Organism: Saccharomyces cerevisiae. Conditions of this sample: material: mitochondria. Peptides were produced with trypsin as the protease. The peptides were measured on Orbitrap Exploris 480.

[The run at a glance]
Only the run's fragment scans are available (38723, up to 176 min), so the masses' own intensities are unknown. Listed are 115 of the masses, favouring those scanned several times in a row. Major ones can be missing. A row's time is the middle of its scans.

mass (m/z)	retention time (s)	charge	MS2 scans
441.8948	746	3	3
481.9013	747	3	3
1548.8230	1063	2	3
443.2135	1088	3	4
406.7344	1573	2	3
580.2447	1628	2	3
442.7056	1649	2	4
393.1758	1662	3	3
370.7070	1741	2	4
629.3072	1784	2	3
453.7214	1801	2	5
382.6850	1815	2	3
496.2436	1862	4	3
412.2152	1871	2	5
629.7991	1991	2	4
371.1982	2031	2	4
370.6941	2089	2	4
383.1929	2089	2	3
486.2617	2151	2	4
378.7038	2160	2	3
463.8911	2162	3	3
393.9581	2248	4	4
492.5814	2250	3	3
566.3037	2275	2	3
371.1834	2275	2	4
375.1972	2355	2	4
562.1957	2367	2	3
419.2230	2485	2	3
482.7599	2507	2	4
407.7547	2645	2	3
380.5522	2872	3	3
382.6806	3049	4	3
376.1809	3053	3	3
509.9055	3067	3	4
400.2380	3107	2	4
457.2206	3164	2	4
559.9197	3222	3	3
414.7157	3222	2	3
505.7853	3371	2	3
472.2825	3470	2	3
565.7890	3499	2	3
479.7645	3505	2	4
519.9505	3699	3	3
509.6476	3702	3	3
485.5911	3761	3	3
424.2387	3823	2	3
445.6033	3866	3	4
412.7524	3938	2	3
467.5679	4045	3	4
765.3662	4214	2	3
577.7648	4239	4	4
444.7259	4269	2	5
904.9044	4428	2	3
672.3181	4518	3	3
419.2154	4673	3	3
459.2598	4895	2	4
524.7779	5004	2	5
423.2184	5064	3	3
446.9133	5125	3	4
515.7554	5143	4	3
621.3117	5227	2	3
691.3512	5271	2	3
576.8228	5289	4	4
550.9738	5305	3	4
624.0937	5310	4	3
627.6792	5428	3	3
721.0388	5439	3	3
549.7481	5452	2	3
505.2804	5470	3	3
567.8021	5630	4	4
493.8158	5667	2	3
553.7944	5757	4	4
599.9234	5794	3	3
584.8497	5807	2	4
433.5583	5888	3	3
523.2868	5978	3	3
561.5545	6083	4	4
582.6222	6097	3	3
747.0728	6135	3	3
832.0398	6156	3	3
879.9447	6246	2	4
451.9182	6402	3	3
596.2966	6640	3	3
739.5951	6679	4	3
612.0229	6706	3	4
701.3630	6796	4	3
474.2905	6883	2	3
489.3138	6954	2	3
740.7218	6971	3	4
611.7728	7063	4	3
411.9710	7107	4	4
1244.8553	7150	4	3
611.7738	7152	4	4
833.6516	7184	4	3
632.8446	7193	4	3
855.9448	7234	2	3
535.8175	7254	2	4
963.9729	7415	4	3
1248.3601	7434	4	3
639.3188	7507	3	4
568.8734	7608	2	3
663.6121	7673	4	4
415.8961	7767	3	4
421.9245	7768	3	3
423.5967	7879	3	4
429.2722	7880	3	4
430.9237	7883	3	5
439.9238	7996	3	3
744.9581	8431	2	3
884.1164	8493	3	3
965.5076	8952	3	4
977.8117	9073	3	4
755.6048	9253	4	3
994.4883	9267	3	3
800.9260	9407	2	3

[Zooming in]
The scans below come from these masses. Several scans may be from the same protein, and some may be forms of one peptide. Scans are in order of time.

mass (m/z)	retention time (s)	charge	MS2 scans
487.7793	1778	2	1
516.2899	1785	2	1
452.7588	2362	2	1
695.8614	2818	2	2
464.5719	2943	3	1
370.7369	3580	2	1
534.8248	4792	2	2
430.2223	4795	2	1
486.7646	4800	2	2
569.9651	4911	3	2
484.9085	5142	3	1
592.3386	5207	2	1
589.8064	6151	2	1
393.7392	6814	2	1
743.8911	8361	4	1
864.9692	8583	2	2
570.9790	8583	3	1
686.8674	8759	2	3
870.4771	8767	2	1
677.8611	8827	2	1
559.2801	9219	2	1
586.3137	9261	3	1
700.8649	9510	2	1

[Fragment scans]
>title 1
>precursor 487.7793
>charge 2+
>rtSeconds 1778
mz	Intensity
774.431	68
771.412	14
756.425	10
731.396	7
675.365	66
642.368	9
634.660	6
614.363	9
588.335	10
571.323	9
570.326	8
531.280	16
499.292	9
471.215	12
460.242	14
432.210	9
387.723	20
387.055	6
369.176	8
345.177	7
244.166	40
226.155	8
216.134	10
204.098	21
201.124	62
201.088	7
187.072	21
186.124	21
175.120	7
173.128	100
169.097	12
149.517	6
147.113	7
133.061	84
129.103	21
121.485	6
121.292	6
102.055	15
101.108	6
Identified fragments: 147.113 (y1), 244.166 (y2), 460.242 (y4), 588.335 (y5), 675.365 (y6), 774.431 (y7), 387.723 (y7++), 201.124 (b2), 731.396 (b7), 129.103 (y1-H2O), 226.155 (y2-H2O), 570.326 (y5-H2O), 756.425 (y7-H2O), 173.128 (a2), 216.134 (SK internal), 345.177 (KSE internal), 432.210 (SKSE internal), 101.108 (Imm-K), 102.055 (Imm-E)
Call: SLVSKSEPK (confidence 99%)

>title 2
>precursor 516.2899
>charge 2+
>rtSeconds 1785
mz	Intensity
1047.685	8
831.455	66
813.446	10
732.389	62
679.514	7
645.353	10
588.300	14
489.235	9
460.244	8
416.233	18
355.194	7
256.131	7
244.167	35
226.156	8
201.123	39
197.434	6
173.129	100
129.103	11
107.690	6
Compared with scan 1, this peptide measures about 57.02 Da heavier. The peaks in common include scan 1's b2, y2 and y4. Shifted by that mass, divided by the ion's charge: that scan's y5 to 645.353, y6 to 732.389, y7 to 831.455, y7++ to 416.233.
Identified fragments: 244.167 (y2), 460.244 (y4), 645.353 (y5), 732.389 (y6), 831.455 (y7), 416.233 (y7++), 201.123 (b2), 129.103 (y1-H2O), 226.156 (y2-H2O), 355.194 (y3-H2O), 813.446 (y7-H2O), 173.129 (a2)
Call: SLVSK(cam)SEPK (confidence 75%)

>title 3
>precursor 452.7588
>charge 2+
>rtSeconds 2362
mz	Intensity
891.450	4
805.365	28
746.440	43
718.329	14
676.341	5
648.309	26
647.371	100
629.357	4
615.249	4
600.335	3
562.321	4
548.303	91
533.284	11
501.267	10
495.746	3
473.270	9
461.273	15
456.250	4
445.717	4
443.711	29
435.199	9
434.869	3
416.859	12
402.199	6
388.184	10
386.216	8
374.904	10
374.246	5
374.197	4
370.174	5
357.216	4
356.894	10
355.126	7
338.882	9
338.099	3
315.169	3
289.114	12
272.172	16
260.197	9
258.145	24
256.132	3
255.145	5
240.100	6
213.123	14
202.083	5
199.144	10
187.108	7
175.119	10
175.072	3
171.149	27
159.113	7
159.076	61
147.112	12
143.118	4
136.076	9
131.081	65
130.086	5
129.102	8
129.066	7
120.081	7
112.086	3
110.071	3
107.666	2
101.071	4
Identified fragments: 147.112 (y1), 260.197 (y2), 461.273 (y4), 548.303 (y5), 647.371 (y6), 746.440 (y7), 159.076 (b2), 258.145 (b3), 357.216 (b4), 129.102 (y1-H2O), 130.086 (y1-NH3), 629.357 (y6-H2O), 131.081 (a2), 159.113 (VS-CO internal), 171.149 (VV-CO internal), 175.072 (SS internal), 187.108 (VS internal), 199.144 (VV internal), 202.083 (SN internal), 289.114 (SSN internal), 315.169 (SNI internal), 388.184 (VSSN internal), 402.199 (SSNI internal)
Call: SAVVSSNIK (confidence 99%)

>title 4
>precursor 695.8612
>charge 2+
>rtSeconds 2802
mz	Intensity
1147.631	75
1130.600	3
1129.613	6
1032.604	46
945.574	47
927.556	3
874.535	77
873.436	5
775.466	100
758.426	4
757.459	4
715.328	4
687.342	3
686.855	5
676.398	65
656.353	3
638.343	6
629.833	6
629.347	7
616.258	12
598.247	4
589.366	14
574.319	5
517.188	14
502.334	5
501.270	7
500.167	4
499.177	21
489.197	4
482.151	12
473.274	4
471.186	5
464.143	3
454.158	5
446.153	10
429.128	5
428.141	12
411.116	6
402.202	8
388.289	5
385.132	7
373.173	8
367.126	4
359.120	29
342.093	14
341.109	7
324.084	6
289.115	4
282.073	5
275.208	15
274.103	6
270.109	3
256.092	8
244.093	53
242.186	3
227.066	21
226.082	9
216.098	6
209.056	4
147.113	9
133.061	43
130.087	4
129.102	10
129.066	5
Identified fragments: 147.113 (y1), 275.208 (y2), 388.289 (y3), 502.334 (y4), 589.366 (y5), 676.398 (y6), 775.466 (y7), 874.535 (y8), 945.574 (y9), 1032.604 (y10), 1147.631 (y11), 574.319 (y11++), 638.343 (y12++), 244.093 (b2), 359.120 (b3), 446.153 (b4), 517.188 (b5), 616.258 (b6), 715.328 (b7), 129.102 (y1-H2O), 130.087 (y1-NH3), 757.459 (y7-H2O), 927.556 (y9-H2O), 1129.613 (y11-H2O), 1130.600 (y11-NH3), 629.347 (y12-H2O++), 629.833 (y12-NH3++), 226.082 (b2-H2O), 227.066 (b2-NH3), 341.109 (b3-H2O), 342.093 (b3-NH3), 428.141 (b4-H2O), 429.128 (b4-NH3), 499.177 (b5-H2O), 500.167 (b5-NH3), 598.247 (b6-H2O), 216.098 (a2), 489.197 (a5), 686.855 (precursor-H2O++), 687.342 (precursor-NH3++), 242.186 (IK internal), 256.092 (DSA-H2O internal), 274.103 (DSA internal), 289.115 (SSN internal), 373.173 (DSAV internal)
Call: DQDSAVVSSNIKK (confidence 99%)

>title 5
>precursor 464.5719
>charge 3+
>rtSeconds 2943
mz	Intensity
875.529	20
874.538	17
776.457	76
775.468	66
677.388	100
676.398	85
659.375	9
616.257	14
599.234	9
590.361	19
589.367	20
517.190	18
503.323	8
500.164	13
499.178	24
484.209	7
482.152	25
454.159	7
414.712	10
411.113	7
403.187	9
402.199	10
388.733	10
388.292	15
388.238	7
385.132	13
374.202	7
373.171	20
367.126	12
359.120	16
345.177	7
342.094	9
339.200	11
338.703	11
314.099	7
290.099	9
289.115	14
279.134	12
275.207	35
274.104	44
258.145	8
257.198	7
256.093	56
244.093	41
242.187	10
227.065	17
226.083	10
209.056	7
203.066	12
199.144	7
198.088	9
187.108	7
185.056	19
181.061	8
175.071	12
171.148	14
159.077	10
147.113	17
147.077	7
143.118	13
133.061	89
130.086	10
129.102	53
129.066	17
Compared with scan 4, the neutral mass is about 0.99 Da heavier. Recurring here: scan 4's b2, b3, b5, b6, y1, y2 and y3. Shifted by that mass: that scan's y4 to 503.323, y5 to 590.361, y6 to 677.388, y7 to 776.457, y8 to 875.529.
Identified fragments: 147.113 (y1), 275.207 (y2), 388.292 (y3), 503.323 (y4), 590.361 (y5), 677.388 (y6), 339.200 (y6++), 776.457 (y7), 388.733 (y7++), 875.529 (y8), 244.093 (b2), 359.120 (b3), 517.190 (b5), 616.257 (b6), 129.102 (y1-H2O), 130.086 (y1-NH3), 257.198 (y2-H2O), 659.375 (y6-H2O), 226.083 (b2-H2O), 227.065 (b2-NH3), 342.094 (b3-NH3), 499.178 (b5-H2O), 500.164 (b5-NH3), 599.234 (b6-NH3), 256.093 (DSA-H2O internal), 258.145 (SAV internal), 274.104 (DSA internal), 290.099 (SSN(deam) internal), 373.171 (DSAV internal), 403.187 (SSN(deam)I internal)
Call: DQDSAVVSSN(deam)IKK (confidence 98%)

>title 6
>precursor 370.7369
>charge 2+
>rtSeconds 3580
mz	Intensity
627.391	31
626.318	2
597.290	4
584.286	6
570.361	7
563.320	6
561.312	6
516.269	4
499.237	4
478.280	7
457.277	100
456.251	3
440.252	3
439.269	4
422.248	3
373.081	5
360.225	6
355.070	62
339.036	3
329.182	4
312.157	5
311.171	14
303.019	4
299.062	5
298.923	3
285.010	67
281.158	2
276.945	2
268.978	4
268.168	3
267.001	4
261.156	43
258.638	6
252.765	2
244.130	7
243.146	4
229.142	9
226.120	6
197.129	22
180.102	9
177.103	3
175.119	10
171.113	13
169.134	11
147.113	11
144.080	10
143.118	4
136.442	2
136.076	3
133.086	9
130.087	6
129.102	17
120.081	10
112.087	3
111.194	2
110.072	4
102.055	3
Identified fragments: 147.113 (y1), 261.156 (y2), 360.225 (y3), 457.277 (y4), 229.142 (y4++), 570.361 (y5), 171.113 (b2), 129.102 (y1-H2O), 130.087 (y1-NH3), 243.146 (y2-H2O), 244.130 (y2-NH3), 439.269 (y4-H2O), 440.252 (y4-NH3), 143.118 (a2), 268.168 (GIP internal), 311.171 (PVN internal)
Call: IGIPVNK (confidence 99%)

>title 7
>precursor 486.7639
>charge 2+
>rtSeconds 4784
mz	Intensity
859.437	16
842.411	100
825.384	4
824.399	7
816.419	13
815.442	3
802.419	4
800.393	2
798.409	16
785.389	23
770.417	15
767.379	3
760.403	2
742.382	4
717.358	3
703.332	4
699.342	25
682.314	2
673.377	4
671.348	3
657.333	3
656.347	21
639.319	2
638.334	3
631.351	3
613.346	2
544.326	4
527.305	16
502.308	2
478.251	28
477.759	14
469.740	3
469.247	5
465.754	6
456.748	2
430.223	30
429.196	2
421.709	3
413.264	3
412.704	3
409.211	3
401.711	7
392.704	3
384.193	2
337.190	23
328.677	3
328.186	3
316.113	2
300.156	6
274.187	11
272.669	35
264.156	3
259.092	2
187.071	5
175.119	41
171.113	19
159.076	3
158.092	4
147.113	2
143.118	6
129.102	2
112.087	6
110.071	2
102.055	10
Identified fragments: 175.119 (y1), 274.187 (y2), 544.326 (y4), 272.669 (y4++), 673.377 (y5), 337.190 (y5++), 802.419 (y6), 401.711 (y6++), 859.437 (y7), 430.223 (y7++), 171.113 (b2), 300.156 (b3), 429.196 (b4), 699.342 (b6), 798.409 (b7), 158.092 (y1-NH3), 413.264 (y3-NH3), 527.305 (y4-NH3), 264.156 (y4-NH3++), 656.347 (y5-NH3), 328.186 (y5-H2O++), 328.677 (y5-NH3++), 785.389 (y6-NH3), 392.704 (y6-H2O++), 842.411 (y7-NH3), 421.709 (y7-NH3++), 682.314 (b6-NH3), 143.118 (a2), 671.348 (a6), 770.417 (a7), 477.759 (precursor-H2O++), 478.251 (precursor-NH3++), 159.076 (GE-CO internal), 187.071 (GE internal), 259.092 (EE internal), 316.113 (GEE internal), 102.055 (Imm-E), 112.087 (Imm-R-NH3)
Call: LGEENRVR (confidence 99%)

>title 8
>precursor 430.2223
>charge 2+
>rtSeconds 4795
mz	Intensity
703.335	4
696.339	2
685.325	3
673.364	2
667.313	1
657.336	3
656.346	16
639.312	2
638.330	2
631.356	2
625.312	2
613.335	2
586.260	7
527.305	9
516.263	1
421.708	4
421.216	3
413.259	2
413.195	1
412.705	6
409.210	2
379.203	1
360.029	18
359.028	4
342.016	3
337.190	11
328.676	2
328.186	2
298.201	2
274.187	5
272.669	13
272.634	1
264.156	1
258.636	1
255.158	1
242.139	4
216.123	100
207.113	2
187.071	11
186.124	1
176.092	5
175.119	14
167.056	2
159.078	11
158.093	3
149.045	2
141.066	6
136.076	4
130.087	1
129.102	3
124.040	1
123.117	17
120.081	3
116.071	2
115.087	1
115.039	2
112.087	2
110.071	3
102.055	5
Against scan 7, this peptide measures about 113.08 Da lighter. Recurring here: scan 7's y1, y2, y4++ and y5++. Moved by the same mass: scan 7's b3 to 187.071 (b2 here), b6 to 586.260 (b5 here), b7 to 685.325 (b6 here).
Identified fragments: 175.119 (y1), 274.187 (y2), 272.669 (y4++), 337.190 (y5++), 187.071 (b2), 586.260 (b5), 685.325 (b6), 158.093 (y1-NH3), 413.259 (y3-NH3), 527.305 (y4-NH3), 264.156 (y4-NH3++), 656.346 (y5-NH3), 328.186 (y5-H2O++), 328.676 (y5-NH3++), 667.313 (b6-H2O), 159.078 (a2), 657.336 (a6), 421.216 (precursor-H2O++), 421.708 (precursor-NH3++), 102.055 (Imm-E), 112.087 (Imm-R-NH3)
Call: GEENRVR (confidence 90%)

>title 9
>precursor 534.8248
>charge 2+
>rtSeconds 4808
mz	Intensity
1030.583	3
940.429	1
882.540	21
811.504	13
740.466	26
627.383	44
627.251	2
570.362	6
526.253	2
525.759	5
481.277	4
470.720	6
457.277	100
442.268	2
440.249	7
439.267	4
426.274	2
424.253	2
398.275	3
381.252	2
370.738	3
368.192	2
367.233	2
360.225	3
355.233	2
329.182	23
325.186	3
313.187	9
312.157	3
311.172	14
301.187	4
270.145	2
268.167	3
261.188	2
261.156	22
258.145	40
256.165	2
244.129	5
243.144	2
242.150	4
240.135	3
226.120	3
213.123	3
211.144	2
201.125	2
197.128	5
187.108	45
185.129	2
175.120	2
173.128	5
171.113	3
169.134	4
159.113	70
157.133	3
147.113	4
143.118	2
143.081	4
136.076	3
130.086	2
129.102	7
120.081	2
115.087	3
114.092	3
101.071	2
Against scan 6, the neutral mass is about 328.18 Da heavier. The peaks in common include that scan's y1, y2, y3, y4 and y5.
Identified fragments: 147.113 (y1), 261.156 (y2), 360.225 (y3), 457.277 (y4), 570.362 (y5), 627.383 (y6), 740.466 (y7), 370.738 (y7++), 811.504 (y8), 882.540 (y9), 187.108 (b2), 258.145 (b3), 329.182 (b4), 442.268 (b5), 129.102 (y1-H2O), 130.086 (y1-NH3), 243.144 (y2-H2O), 244.129 (y2-NH3), 439.267 (y4-H2O), 440.249 (y4-NH3), 240.135 (b3-H2O), 311.172 (b4-H2O), 424.253 (b5-H2O), 481.277 (b6-H2O), 159.113 (a2), 301.187 (a4), 115.087 (AA-CO internal), 143.081 (AA internal), 143.118 (VA-CO internal), 157.133 (AI-CO internal), 169.134 (PV-CO internal), 171.113 (VA internal), 185.129 (AI internal), 197.128 (PV internal), 211.144 (IP internal), 242.150 (VAA internal), 256.165 (AAI internal), 268.167 (GIP internal), 313.187 (AAIG internal), 355.233 (VAAI internal), 367.233 (GIPV internal), 381.252 (IGIP internal)
Call: SVAAIGIPVNK (confidence 99%)

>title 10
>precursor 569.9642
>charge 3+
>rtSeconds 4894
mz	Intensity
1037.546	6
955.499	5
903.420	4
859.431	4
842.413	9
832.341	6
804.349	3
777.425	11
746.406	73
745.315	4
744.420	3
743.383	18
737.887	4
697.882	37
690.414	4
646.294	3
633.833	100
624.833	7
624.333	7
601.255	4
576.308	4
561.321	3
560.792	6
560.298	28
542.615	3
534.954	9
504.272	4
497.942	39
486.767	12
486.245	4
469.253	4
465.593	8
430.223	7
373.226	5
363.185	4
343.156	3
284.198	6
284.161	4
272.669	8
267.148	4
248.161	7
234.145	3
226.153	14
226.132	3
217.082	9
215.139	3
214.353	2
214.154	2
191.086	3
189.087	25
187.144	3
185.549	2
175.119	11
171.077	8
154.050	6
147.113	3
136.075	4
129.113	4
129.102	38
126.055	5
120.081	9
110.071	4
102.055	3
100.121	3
Relative to scan 7, this peptide measures about 735.36 Da heavier. Shared peaks include scan 7's y1, y4++, y7 and y7++.
Identified fragments: 175.119 (y1), 272.669 (y4++), 859.431 (y7), 430.223 (y7++), 486.767 (y8++), 560.298 (y9++), 633.833 (y10++), 697.882 (y11++), 465.593 (y11+++), 746.406 (y12++), 497.942 (y12+++), 217.082 (b2), 842.413 (y7-NH3), 955.499 (y8-NH3), 624.833 (y10-H2O++), 737.887 (y12-NH3++), 189.087 (a2), 226.153 (PK internal), 373.226 (PKF internal), 102.055 (Imm-E), 120.081 (Imm-F), 129.113 (Imm-R)
Call: SEPKFFLGEENRVR (confidence 99%)

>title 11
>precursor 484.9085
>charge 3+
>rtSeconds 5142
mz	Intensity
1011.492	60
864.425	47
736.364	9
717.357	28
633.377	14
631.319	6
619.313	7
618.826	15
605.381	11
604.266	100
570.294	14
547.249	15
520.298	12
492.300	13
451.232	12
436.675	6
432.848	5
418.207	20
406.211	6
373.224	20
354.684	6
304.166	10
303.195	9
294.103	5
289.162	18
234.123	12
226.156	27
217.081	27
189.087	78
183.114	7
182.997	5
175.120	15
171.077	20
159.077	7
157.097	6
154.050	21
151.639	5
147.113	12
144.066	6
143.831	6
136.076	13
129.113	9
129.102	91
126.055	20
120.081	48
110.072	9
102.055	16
Against scan 10, this peptide measures about 255.17 Da lighter. Recurring here: that scan's b2 and y1. Shifted by that mass, divided by the ion's charge: that scan's y7 to 604.266 (y5 here), y11++ to 570.294 (y9++ here), y12++ to 618.826 (y10++ here).
Identified fragments: 175.120 (y1), 289.162 (y2), 418.207 (y3), 547.249 (y4), 604.266 (y5), 717.357 (y6), 864.425 (y7), 1011.492 (y8), 570.294 (y9++), 618.826 (y10++), 217.081 (b2), 736.364 (b6), 189.087 (a2), 226.156 (PK internal), 373.224 (PKF internal), 633.377 (PKFFL internal), 102.055 (Imm-E), 120.081 (Imm-F), 129.113 (Imm-R)
Call: SEPKFFLGEENR (confidence 99%)

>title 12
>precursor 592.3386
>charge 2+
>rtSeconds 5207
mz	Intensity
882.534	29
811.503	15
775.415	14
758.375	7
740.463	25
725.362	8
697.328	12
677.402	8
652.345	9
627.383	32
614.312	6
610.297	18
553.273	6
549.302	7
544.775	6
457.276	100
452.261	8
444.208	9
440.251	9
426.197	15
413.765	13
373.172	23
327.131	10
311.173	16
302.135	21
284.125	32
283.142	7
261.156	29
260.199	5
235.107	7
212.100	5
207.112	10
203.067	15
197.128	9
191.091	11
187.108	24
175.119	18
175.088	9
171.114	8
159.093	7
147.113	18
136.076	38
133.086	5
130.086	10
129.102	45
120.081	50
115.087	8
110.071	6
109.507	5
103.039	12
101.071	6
Compared with scan 9, the neutral mass is about 115.03 Da heavier. The peaks in common include scan 9's y1, y2, y4, y6, y7, y8 and y9. Moved by the same mass: that scan's b2 to 302.135 (b3 here), b3 to 373.172 (b4 here), b4 to 444.208 (b5 here).
Identified fragments: 147.113 (y1), 261.156 (y2), 457.276 (y4), 627.383 (y6), 740.463 (y7), 811.503 (y8), 882.534 (y9), 203.067 (b2), 302.135 (b3), 373.172 (b4), 444.208 (b5), 614.312 (b7), 129.102 (y1-H2O), 130.086 (y1-NH3), 440.251 (y4-NH3), 284.125 (b3-H2O), 426.197 (b5-H2O), 171.114 (VA internal), 187.108 (SV internal), 197.128 (PV internal), 311.173 (PVN internal)
Call: DSVAAIGIPVNK (confidence 99%)

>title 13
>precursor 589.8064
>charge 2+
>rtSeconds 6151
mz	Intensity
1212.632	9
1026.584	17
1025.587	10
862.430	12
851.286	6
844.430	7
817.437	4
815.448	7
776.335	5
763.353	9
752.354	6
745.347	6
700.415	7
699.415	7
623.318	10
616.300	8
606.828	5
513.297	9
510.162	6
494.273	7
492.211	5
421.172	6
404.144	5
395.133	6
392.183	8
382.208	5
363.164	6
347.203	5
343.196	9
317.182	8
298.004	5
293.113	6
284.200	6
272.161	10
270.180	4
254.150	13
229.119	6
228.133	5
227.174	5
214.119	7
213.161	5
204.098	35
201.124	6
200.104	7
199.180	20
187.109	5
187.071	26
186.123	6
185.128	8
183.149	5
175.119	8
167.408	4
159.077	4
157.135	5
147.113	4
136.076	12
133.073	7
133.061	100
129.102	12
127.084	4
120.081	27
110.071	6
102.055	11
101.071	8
Identified fragments: 133.061 (y1), 204.098 (y2), 317.182 (y3), 159.077 (b2), 272.161 (b3), 343.196 (b4), 763.353 (b7), 862.430 (b8), 187.071 (y2-NH3), 254.150 (b3-H2O), 745.347 (b7-H2O), 844.430 (b8-H2O), 157.135 (LA-CO internal), 185.128 (LA internal), 200.104 (AQ internal), 201.124 (SL internal), 213.161 (VL internal), 229.119 (EV internal), 293.113 (YE internal), 363.164 (AQY internal), 392.183 (YEV internal), 421.172 (QYE internal), 492.211 (AQYE internal), 101.071 (Imm-Q), 102.055 (Imm-E), 136.076 (Imm-Y)
Call: ASLAQYEVLAN (confidence 99%)

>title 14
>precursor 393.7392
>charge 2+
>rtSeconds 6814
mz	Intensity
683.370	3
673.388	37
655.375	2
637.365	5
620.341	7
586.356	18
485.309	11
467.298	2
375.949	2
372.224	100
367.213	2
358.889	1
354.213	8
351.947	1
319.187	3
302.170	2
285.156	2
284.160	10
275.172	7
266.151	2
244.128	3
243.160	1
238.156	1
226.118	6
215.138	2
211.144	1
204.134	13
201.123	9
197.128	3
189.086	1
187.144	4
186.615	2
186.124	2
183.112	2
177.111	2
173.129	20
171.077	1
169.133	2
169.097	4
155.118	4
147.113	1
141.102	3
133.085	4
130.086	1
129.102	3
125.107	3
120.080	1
Identified fragments: 147.113 (y1), 204.134 (y2), 275.172 (y3), 372.224 (y4), 186.615 (y4++), 485.309 (y5), 243.160 (y5++), 586.356 (y6), 673.388 (y7), 201.123 (b2), 302.170 (b3), 129.102 (y1-H2O), 130.086 (y1-NH3), 186.124 (y2-H2O), 354.213 (y4-H2O), 655.375 (y7-H2O), 183.112 (b2-H2O), 284.160 (b3-H2O), 173.129 (a2), 141.102 (PA-CO internal), 169.097 (PA internal), 171.077 (ST-H2O internal), 187.144 (TL-CO internal), 189.086 (ST internal), 197.128 (TL-H2O internal), 211.144 (LP internal), 215.138 (TL internal), 226.118 (PAG internal)
Call: LSTLPAGK (confidence 99%)

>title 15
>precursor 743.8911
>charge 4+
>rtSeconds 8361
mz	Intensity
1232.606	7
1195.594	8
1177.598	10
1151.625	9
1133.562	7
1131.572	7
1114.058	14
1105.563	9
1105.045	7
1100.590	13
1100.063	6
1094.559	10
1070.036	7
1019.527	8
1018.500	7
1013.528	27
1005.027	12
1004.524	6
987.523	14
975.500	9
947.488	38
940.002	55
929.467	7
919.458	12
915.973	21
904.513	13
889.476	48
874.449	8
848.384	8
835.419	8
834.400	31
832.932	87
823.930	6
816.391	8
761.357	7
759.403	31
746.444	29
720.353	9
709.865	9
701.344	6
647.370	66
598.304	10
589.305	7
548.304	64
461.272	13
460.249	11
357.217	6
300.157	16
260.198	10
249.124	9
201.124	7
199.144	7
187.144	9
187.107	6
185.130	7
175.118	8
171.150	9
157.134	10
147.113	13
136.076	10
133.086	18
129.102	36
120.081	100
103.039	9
Against scan 3, this peptide measures about 2068.03 Da heavier. Shared peaks include that scan's y1, y2, y4, y5, y6 and y7.
Identified fragments: 147.113 (y1), 260.198 (y2), 461.272 (y4), 548.304 (y5), 647.370 (y6), 746.444 (y7), 904.513 (y9), 1019.527 (y10), 709.865 (y13++), 759.403 (y14++), 832.932 (y15++), 889.476 (y16++), 940.002 (y17++), 1013.528 (y18++), 357.217 (b3), 720.353 (b6), 834.400 (b8), 947.488 (b9), 1094.559 (b10), 1195.594 (b11), 598.304 (b11++), 1114.058 (b20++), 129.102 (y1-H2O), 701.344 (y13-NH3++), 823.930 (y15-H2O++), 1004.524 (y18-H2O++), 1005.027 (y18-NH3++), 816.391 (b8-H2O), 929.467 (b9-H2O), 1177.598 (b11-H2O), 589.305 (b11-H2O++), 1070.036 (b19-NH3++), 1105.045 (b20-H2O++), 201.124 (a2), 171.150 (VV-CO internal), 187.107 (VS internal), 199.144 (VV internal), 249.124 (FT internal), 120.081 (Imm-F)
Call: LDKFTDGGLFTLFVRDQDSAVVSSNIK (confidence 99%)

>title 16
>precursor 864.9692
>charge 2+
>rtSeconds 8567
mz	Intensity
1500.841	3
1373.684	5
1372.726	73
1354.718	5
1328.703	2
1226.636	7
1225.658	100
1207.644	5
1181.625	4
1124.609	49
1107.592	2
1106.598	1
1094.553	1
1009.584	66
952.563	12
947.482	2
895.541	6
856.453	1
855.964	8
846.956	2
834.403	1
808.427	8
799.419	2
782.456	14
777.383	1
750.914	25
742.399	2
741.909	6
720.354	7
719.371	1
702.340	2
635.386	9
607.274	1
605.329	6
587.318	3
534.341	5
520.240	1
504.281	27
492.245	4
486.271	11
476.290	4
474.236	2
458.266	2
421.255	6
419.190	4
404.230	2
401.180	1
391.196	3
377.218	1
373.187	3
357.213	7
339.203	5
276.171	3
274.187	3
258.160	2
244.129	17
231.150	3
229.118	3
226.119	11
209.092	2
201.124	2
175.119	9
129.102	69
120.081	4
Compared with scan 15, the neutral mass is about 1243.61 Da lighter. Recurring here: that scan's b3, b6, b8, b9 and b10.
Identified fragments: 175.119 (y1), 274.187 (y2), 421.255 (y3), 534.341 (y4), 635.386 (y5), 782.456 (y6), 895.541 (y7), 952.563 (y8), 1009.584 (y9), 1124.609 (y10), 1225.658 (y11), 1372.726 (y12), 750.914 (y13++), 808.427 (y14++), 229.118 (b2), 357.213 (b3), 504.281 (b4), 605.329 (b5), 720.354 (b6), 777.383 (b7), 834.403 (b8), 947.482 (b9), 1094.553 (b10), 404.230 (y3-NH3), 1106.598 (y10-H2O), 1107.592 (y10-NH3), 1207.644 (y11-H2O), 1354.718 (y12-H2O), 741.909 (y13-H2O++), 742.399 (y13-NH3++), 799.419 (y14-H2O++), 339.203 (b3-H2O), 486.271 (b4-H2O), 587.318 (b5-H2O), 702.340 (b6-H2O), 719.371 (b13-H2O++), 201.124 (a2), 476.290 (a4), 855.964 (precursor-H2O++), 856.453 (precursor-NH3++), 244.129 (DK internal), 276.171 (KF internal), 377.218 (KFT internal), 391.196 (DKF internal), 492.245 (DKFT internal), 120.081 (Imm-F)
Call: LDKFTDGGLFTLFVR (confidence 99%)

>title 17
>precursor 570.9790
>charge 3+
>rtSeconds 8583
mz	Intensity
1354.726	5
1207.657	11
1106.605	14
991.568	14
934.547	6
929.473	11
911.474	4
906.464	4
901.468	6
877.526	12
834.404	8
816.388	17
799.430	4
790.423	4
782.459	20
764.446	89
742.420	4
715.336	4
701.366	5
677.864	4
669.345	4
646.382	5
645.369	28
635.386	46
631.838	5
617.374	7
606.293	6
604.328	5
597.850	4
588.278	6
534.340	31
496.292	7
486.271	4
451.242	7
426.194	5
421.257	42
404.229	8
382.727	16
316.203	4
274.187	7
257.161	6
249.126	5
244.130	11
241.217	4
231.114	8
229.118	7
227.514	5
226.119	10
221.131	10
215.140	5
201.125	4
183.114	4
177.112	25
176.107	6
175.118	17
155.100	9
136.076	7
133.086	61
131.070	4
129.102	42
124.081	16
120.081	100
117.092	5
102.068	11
Identified fragments: no ion series assigned
Call: not identified

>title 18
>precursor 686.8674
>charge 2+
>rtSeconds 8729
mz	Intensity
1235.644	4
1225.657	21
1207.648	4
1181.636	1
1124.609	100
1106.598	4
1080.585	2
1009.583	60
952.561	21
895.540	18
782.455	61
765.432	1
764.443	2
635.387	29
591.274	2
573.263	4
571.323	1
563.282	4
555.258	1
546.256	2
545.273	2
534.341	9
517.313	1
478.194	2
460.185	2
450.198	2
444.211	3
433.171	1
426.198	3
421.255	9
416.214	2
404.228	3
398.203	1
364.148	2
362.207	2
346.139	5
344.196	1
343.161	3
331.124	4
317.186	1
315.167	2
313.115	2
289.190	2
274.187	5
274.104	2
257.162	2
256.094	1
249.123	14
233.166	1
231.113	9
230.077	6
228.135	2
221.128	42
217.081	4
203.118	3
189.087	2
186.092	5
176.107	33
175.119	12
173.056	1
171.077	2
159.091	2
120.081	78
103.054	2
Relative to scan 16, the neutral mass is about 356.20 Da lighter. Recurring here: that scan's y4, y5, y6, y7, y8, y9, y10 and y11. Moved by the same mass: scan 16's b5 to 249.123 (b2 here), b6 to 364.148 (b3 here), b8 to 478.194 (b5 here), b9 to 591.274 (b6 here).
Identified fragments: 175.119 (y1), 274.187 (y2), 421.255 (y3), 534.341 (y4), 635.387 (y5), 782.455 (y6), 895.540 (y7), 952.561 (y8), 1009.583 (y9), 1124.609 (y10), 1225.657 (y11), 249.123 (b2), 364.148 (b3), 478.194 (b5), 591.274 (b6), 257.162 (y2-NH3), 404.228 (y3-NH3), 517.313 (y4-NH3), 764.443 (y6-H2O), 765.432 (y6-NH3), 1106.598 (y10-H2O), 1207.648 (y11-H2O), 231.113 (b2-H2O), 346.139 (b3-H2O), 460.185 (b5-H2O), 573.263 (b6-H2O), 221.128 (a2), 450.198 (a5), 563.282 (a6), 173.056 (DG internal), 189.087 (TD-CO internal), 217.081 (TD internal), 228.135 (GGL internal), 230.077 (DGG internal), 256.094 (TDG-H2O internal), 274.104 (TDG internal), 331.124 (TDGG internal), 343.161 (DGGL internal), 344.196 (LFT-H2O internal), 362.207 (LFT internal), 120.081 (Imm-F)
Call: FTDGGLFTLFVR (confidence 99%)

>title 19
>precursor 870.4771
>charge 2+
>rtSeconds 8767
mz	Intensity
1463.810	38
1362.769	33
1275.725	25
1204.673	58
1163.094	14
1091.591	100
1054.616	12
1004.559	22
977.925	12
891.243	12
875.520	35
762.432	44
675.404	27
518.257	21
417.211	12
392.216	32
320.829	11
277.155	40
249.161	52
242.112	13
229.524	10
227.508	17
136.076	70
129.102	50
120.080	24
Identified fragments: 392.216 (y4), 675.404 (y7), 762.432 (y8), 875.520 (y9), 1004.559 (y10), 1091.591 (y11), 1204.673 (y12), 1275.725 (y13), 1362.769 (y14), 1463.810 (y15), 277.155 (b2), 129.102 (y1-H2O), 518.257 (b5-H2O), 249.161 (a2), 136.076 (Imm-Y)
Call: YLTSALSELSGLISSAK (confidence 99%)

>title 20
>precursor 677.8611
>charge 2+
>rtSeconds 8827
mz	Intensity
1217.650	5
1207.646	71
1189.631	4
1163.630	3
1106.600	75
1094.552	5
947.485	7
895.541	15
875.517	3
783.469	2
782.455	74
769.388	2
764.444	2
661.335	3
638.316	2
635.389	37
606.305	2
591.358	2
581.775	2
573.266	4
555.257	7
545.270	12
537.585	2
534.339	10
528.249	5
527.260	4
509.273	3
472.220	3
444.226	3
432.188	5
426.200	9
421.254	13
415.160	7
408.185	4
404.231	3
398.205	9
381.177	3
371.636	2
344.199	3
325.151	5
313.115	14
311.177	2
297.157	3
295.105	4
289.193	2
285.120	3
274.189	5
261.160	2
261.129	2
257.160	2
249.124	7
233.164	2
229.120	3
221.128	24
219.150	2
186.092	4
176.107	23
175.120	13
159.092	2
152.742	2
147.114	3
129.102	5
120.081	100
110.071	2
Against scan 18, the neutral mass is about 18.01 Da lighter. Recurring here: scan 18's b2, y1, y2, y3, y4, y5, y6 and y7. Moved by the same mass: that scan's b6 to 573.266, y10 to 1106.600, y11 to 1207.646.
Identified fragments: 175.120 (y1), 274.189 (y2), 421.254 (y3), 534.339 (y4), 635.389 (y5), 782.455 (y6), 895.541 (y7), 1106.600 (y10), 1207.646 (y11), 249.124 (b2), 573.266 (b6), 257.160 (y2-NH3), 404.231 (y3-NH3), 764.444 (y6-H2O), 1189.631 (y11-H2O), 555.257 (b6-H2O), 221.128 (a2), 545.270 (a6), 233.164 (LF-CO internal), 261.160 (LF internal), 313.115 (TD(-h2o)GG internal), 325.151 (D(-h2o)GGL internal), 509.273 (FTLF internal), 120.081 (Imm-F)
Call: FTD(-h2o)GGLFTLFVR (confidence 85%)

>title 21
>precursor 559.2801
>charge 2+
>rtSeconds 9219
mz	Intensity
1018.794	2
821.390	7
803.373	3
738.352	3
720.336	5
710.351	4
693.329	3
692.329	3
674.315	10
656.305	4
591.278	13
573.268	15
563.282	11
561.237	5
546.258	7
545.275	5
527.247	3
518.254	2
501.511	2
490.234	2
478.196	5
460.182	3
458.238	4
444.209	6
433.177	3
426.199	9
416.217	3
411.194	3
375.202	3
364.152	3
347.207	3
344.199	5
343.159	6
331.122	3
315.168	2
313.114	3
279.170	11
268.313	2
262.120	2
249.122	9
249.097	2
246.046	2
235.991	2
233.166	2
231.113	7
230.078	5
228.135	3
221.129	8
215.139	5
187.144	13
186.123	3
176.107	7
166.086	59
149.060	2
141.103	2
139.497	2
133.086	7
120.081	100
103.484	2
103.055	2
Relative to scan 18, this peptide measures about 255.17 Da lighter. Shared peaks include scan 18's b2, b3, b5 and b6. Moved by the same mass: that scan's y3 to 166.086 (y1 here), y4 to 279.170 (y2 here).
Identified fragments: 166.086 (y1), 279.170 (y2), 249.122 (b2), 364.152 (b3), 478.196 (b5), 591.278 (b6), 738.352 (b7), 231.113 (b2-H2O), 460.182 (b5-H2O), 573.268 (b6-H2O), 720.336 (b7-H2O), 821.390 (b8-H2O), 221.129 (a2), 563.282 (a6), 710.351 (a7), 187.144 (TL-CO internal), 215.139 (TL internal), 228.135 (GGL internal), 230.078 (DGG internal), 331.122 (TDGG internal), 343.159 (DGGL internal), 375.202 (GGLF internal), 120.081 (Imm-F)
Call: FTDGGLFTLF (confidence 99%)

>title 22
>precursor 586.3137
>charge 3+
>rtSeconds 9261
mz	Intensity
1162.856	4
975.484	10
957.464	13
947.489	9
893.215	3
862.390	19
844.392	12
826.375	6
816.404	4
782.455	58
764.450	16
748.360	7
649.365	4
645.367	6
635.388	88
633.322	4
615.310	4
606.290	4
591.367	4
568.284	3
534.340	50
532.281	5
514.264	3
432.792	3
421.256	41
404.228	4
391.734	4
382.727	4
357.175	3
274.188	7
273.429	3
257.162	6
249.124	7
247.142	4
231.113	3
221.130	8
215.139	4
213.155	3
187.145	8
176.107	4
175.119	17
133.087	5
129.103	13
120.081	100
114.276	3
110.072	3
Against scan 16, the neutral mass is about 28.00 Da heavier. Recurring here: that scan's y1, y2, y3, y4, y5 and y6. Shifted by that mass: scan 16's b4 to 532.281, b5 to 633.322, b6 to 748.360, b8 to 862.390, b9 to 975.484.
Identified fragments: 175.119 (y1), 274.188 (y2), 421.256 (y3), 534.340 (y4), 635.388 (y5), 782.455 (y6), 391.734 (y6++), 532.281 (b4), 633.322 (b5), 748.360 (b6), 862.390 (b8), 975.484 (b9), 257.162 (y2-NH3), 404.228 (y3-NH3), 764.450 (y6-H2O), 382.727 (y6-H2O++), 514.264 (b4-H2O), 615.310 (b5-H2O), 844.392 (b8-H2O), 957.464 (b9-H2O), 947.489 (a9), 187.145 (TL-CO internal), 215.139 (TL internal), 221.130 (FT-CO internal), 231.113 (FT-H2O internal), 249.124 (FT internal), 120.081 (Imm-F)
Call: (fo)-LDKFTDGGLFTLFVR (confidence 85%)

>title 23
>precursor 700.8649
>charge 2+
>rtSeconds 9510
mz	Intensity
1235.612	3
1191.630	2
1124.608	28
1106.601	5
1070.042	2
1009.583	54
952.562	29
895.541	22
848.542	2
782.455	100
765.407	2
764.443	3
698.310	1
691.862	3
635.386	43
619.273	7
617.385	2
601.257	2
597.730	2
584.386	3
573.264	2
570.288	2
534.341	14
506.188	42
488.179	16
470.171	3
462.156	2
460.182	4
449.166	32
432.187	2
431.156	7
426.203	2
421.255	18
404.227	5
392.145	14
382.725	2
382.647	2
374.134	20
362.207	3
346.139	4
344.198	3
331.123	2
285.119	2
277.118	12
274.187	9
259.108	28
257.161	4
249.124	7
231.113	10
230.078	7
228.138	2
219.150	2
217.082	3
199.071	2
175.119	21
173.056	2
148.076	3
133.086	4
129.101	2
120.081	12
Compared with scan 18, this peptide measures about 28.00 Da heavier. Shared peaks include scan 18's y3, y4, y5, y6, y7, y8, y9 and y10. Shifted by that mass: scan 18's b2 to 277.118, b3 to 392.145, b5 to 506.188, b6 to 619.273.
Identified fragments: 175.119 (y1), 274.187 (y2), 421.255 (y3), 534.341 (y4), 635.386 (y5), 782.455 (y6), 895.541 (y7), 952.562 (y8), 1009.583 (y9), 1124.608 (y10), 277.118 (b2), 392.145 (b3), 449.166 (b4), 506.188 (b5), 619.273 (b6), 257.161 (y2-NH3), 404.227 (y3-NH3), 764.443 (y6-H2O), 382.725 (y6-H2O++), 1106.601 (y10-H2O), 259.108 (b2-H2O), 374.134 (b3-H2O), 431.156 (b4-H2O), 488.179 (b5-H2O), 601.257 (b6-H2O), 148.076 (a1), 249.124 (a2), 691.862 (precursor-H2O++), 173.056 (DG internal), 199.071 (TD-H2O internal), 217.082 (TD internal), 230.078 (DGG internal), 331.123 (TDGG internal), 344.198 (LFT-H2O internal), 362.207 (LFT internal), 120.081 (Imm-F)
Call: (fo)-FTDGGLFTLFVR (confidence 80%); else FT(fo)DGGLFTLFVR (confidence 5%)
Same sequence; the site is what is uncertain.

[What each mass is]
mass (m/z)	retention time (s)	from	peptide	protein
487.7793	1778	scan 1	SLVSKSEPK	QCR2
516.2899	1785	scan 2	SLVSK(cam)SEPK (uncertain)	QCR2, if the peptide is right
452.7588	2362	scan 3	SAVVSSNIK	QCR2
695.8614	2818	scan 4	DQDSAVVSSNIKK	QCR2
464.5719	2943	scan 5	DQDSAVVSSN(deam)IKK	QCR2
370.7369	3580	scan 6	IGIPVNK	QCR2
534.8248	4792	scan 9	SVAAIGIPVNK	QCR2
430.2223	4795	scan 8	GEENRVR	QCR2
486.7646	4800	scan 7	LGEENRVR	QCR2
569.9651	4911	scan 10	SEPKFFLGEENRVR	QCR2
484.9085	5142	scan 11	SEPKFFLGEENR	QCR2
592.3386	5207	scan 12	DSVAAIGIPVNK	QCR2
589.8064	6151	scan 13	ASLAQYEVLAN	QCR2
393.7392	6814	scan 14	LSTLPAGK	QCR2
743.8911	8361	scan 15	LDKFTDGGLFTLFVRDQDSAVVSSNIK	QCR2
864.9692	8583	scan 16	LDKFTDGGLFTLFVR	QCR2
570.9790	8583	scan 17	unknown	-
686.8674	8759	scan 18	FTDGGLFTLFVR	QCR2
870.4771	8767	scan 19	YLTSALSELSGLISSAK	QCR2
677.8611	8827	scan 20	FTD(-h2o)GGLFTLFVR	QCR2
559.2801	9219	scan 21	FTDGGLFTLF	QCR2
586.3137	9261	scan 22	(fo)-LDKFTDGGLFTLFVR	QCR2
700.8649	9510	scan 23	(fo)-FTDGGLFTLFVR (site uncertain)	QCR2

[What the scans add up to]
- Scans 1, 3, 4, 5, 6, 7, 8, 9, 10, 11, 12, 13, 14, 15, 16, 18, 19, 20, 21, 22 and 23: 17 peptides of Cytochrome b-c1 complex subunit 2, mitochondrial (QCR2, P07257). These scans cover residues 206-232 and 236-303 of its 368 residues. Scan 2 may belong here too.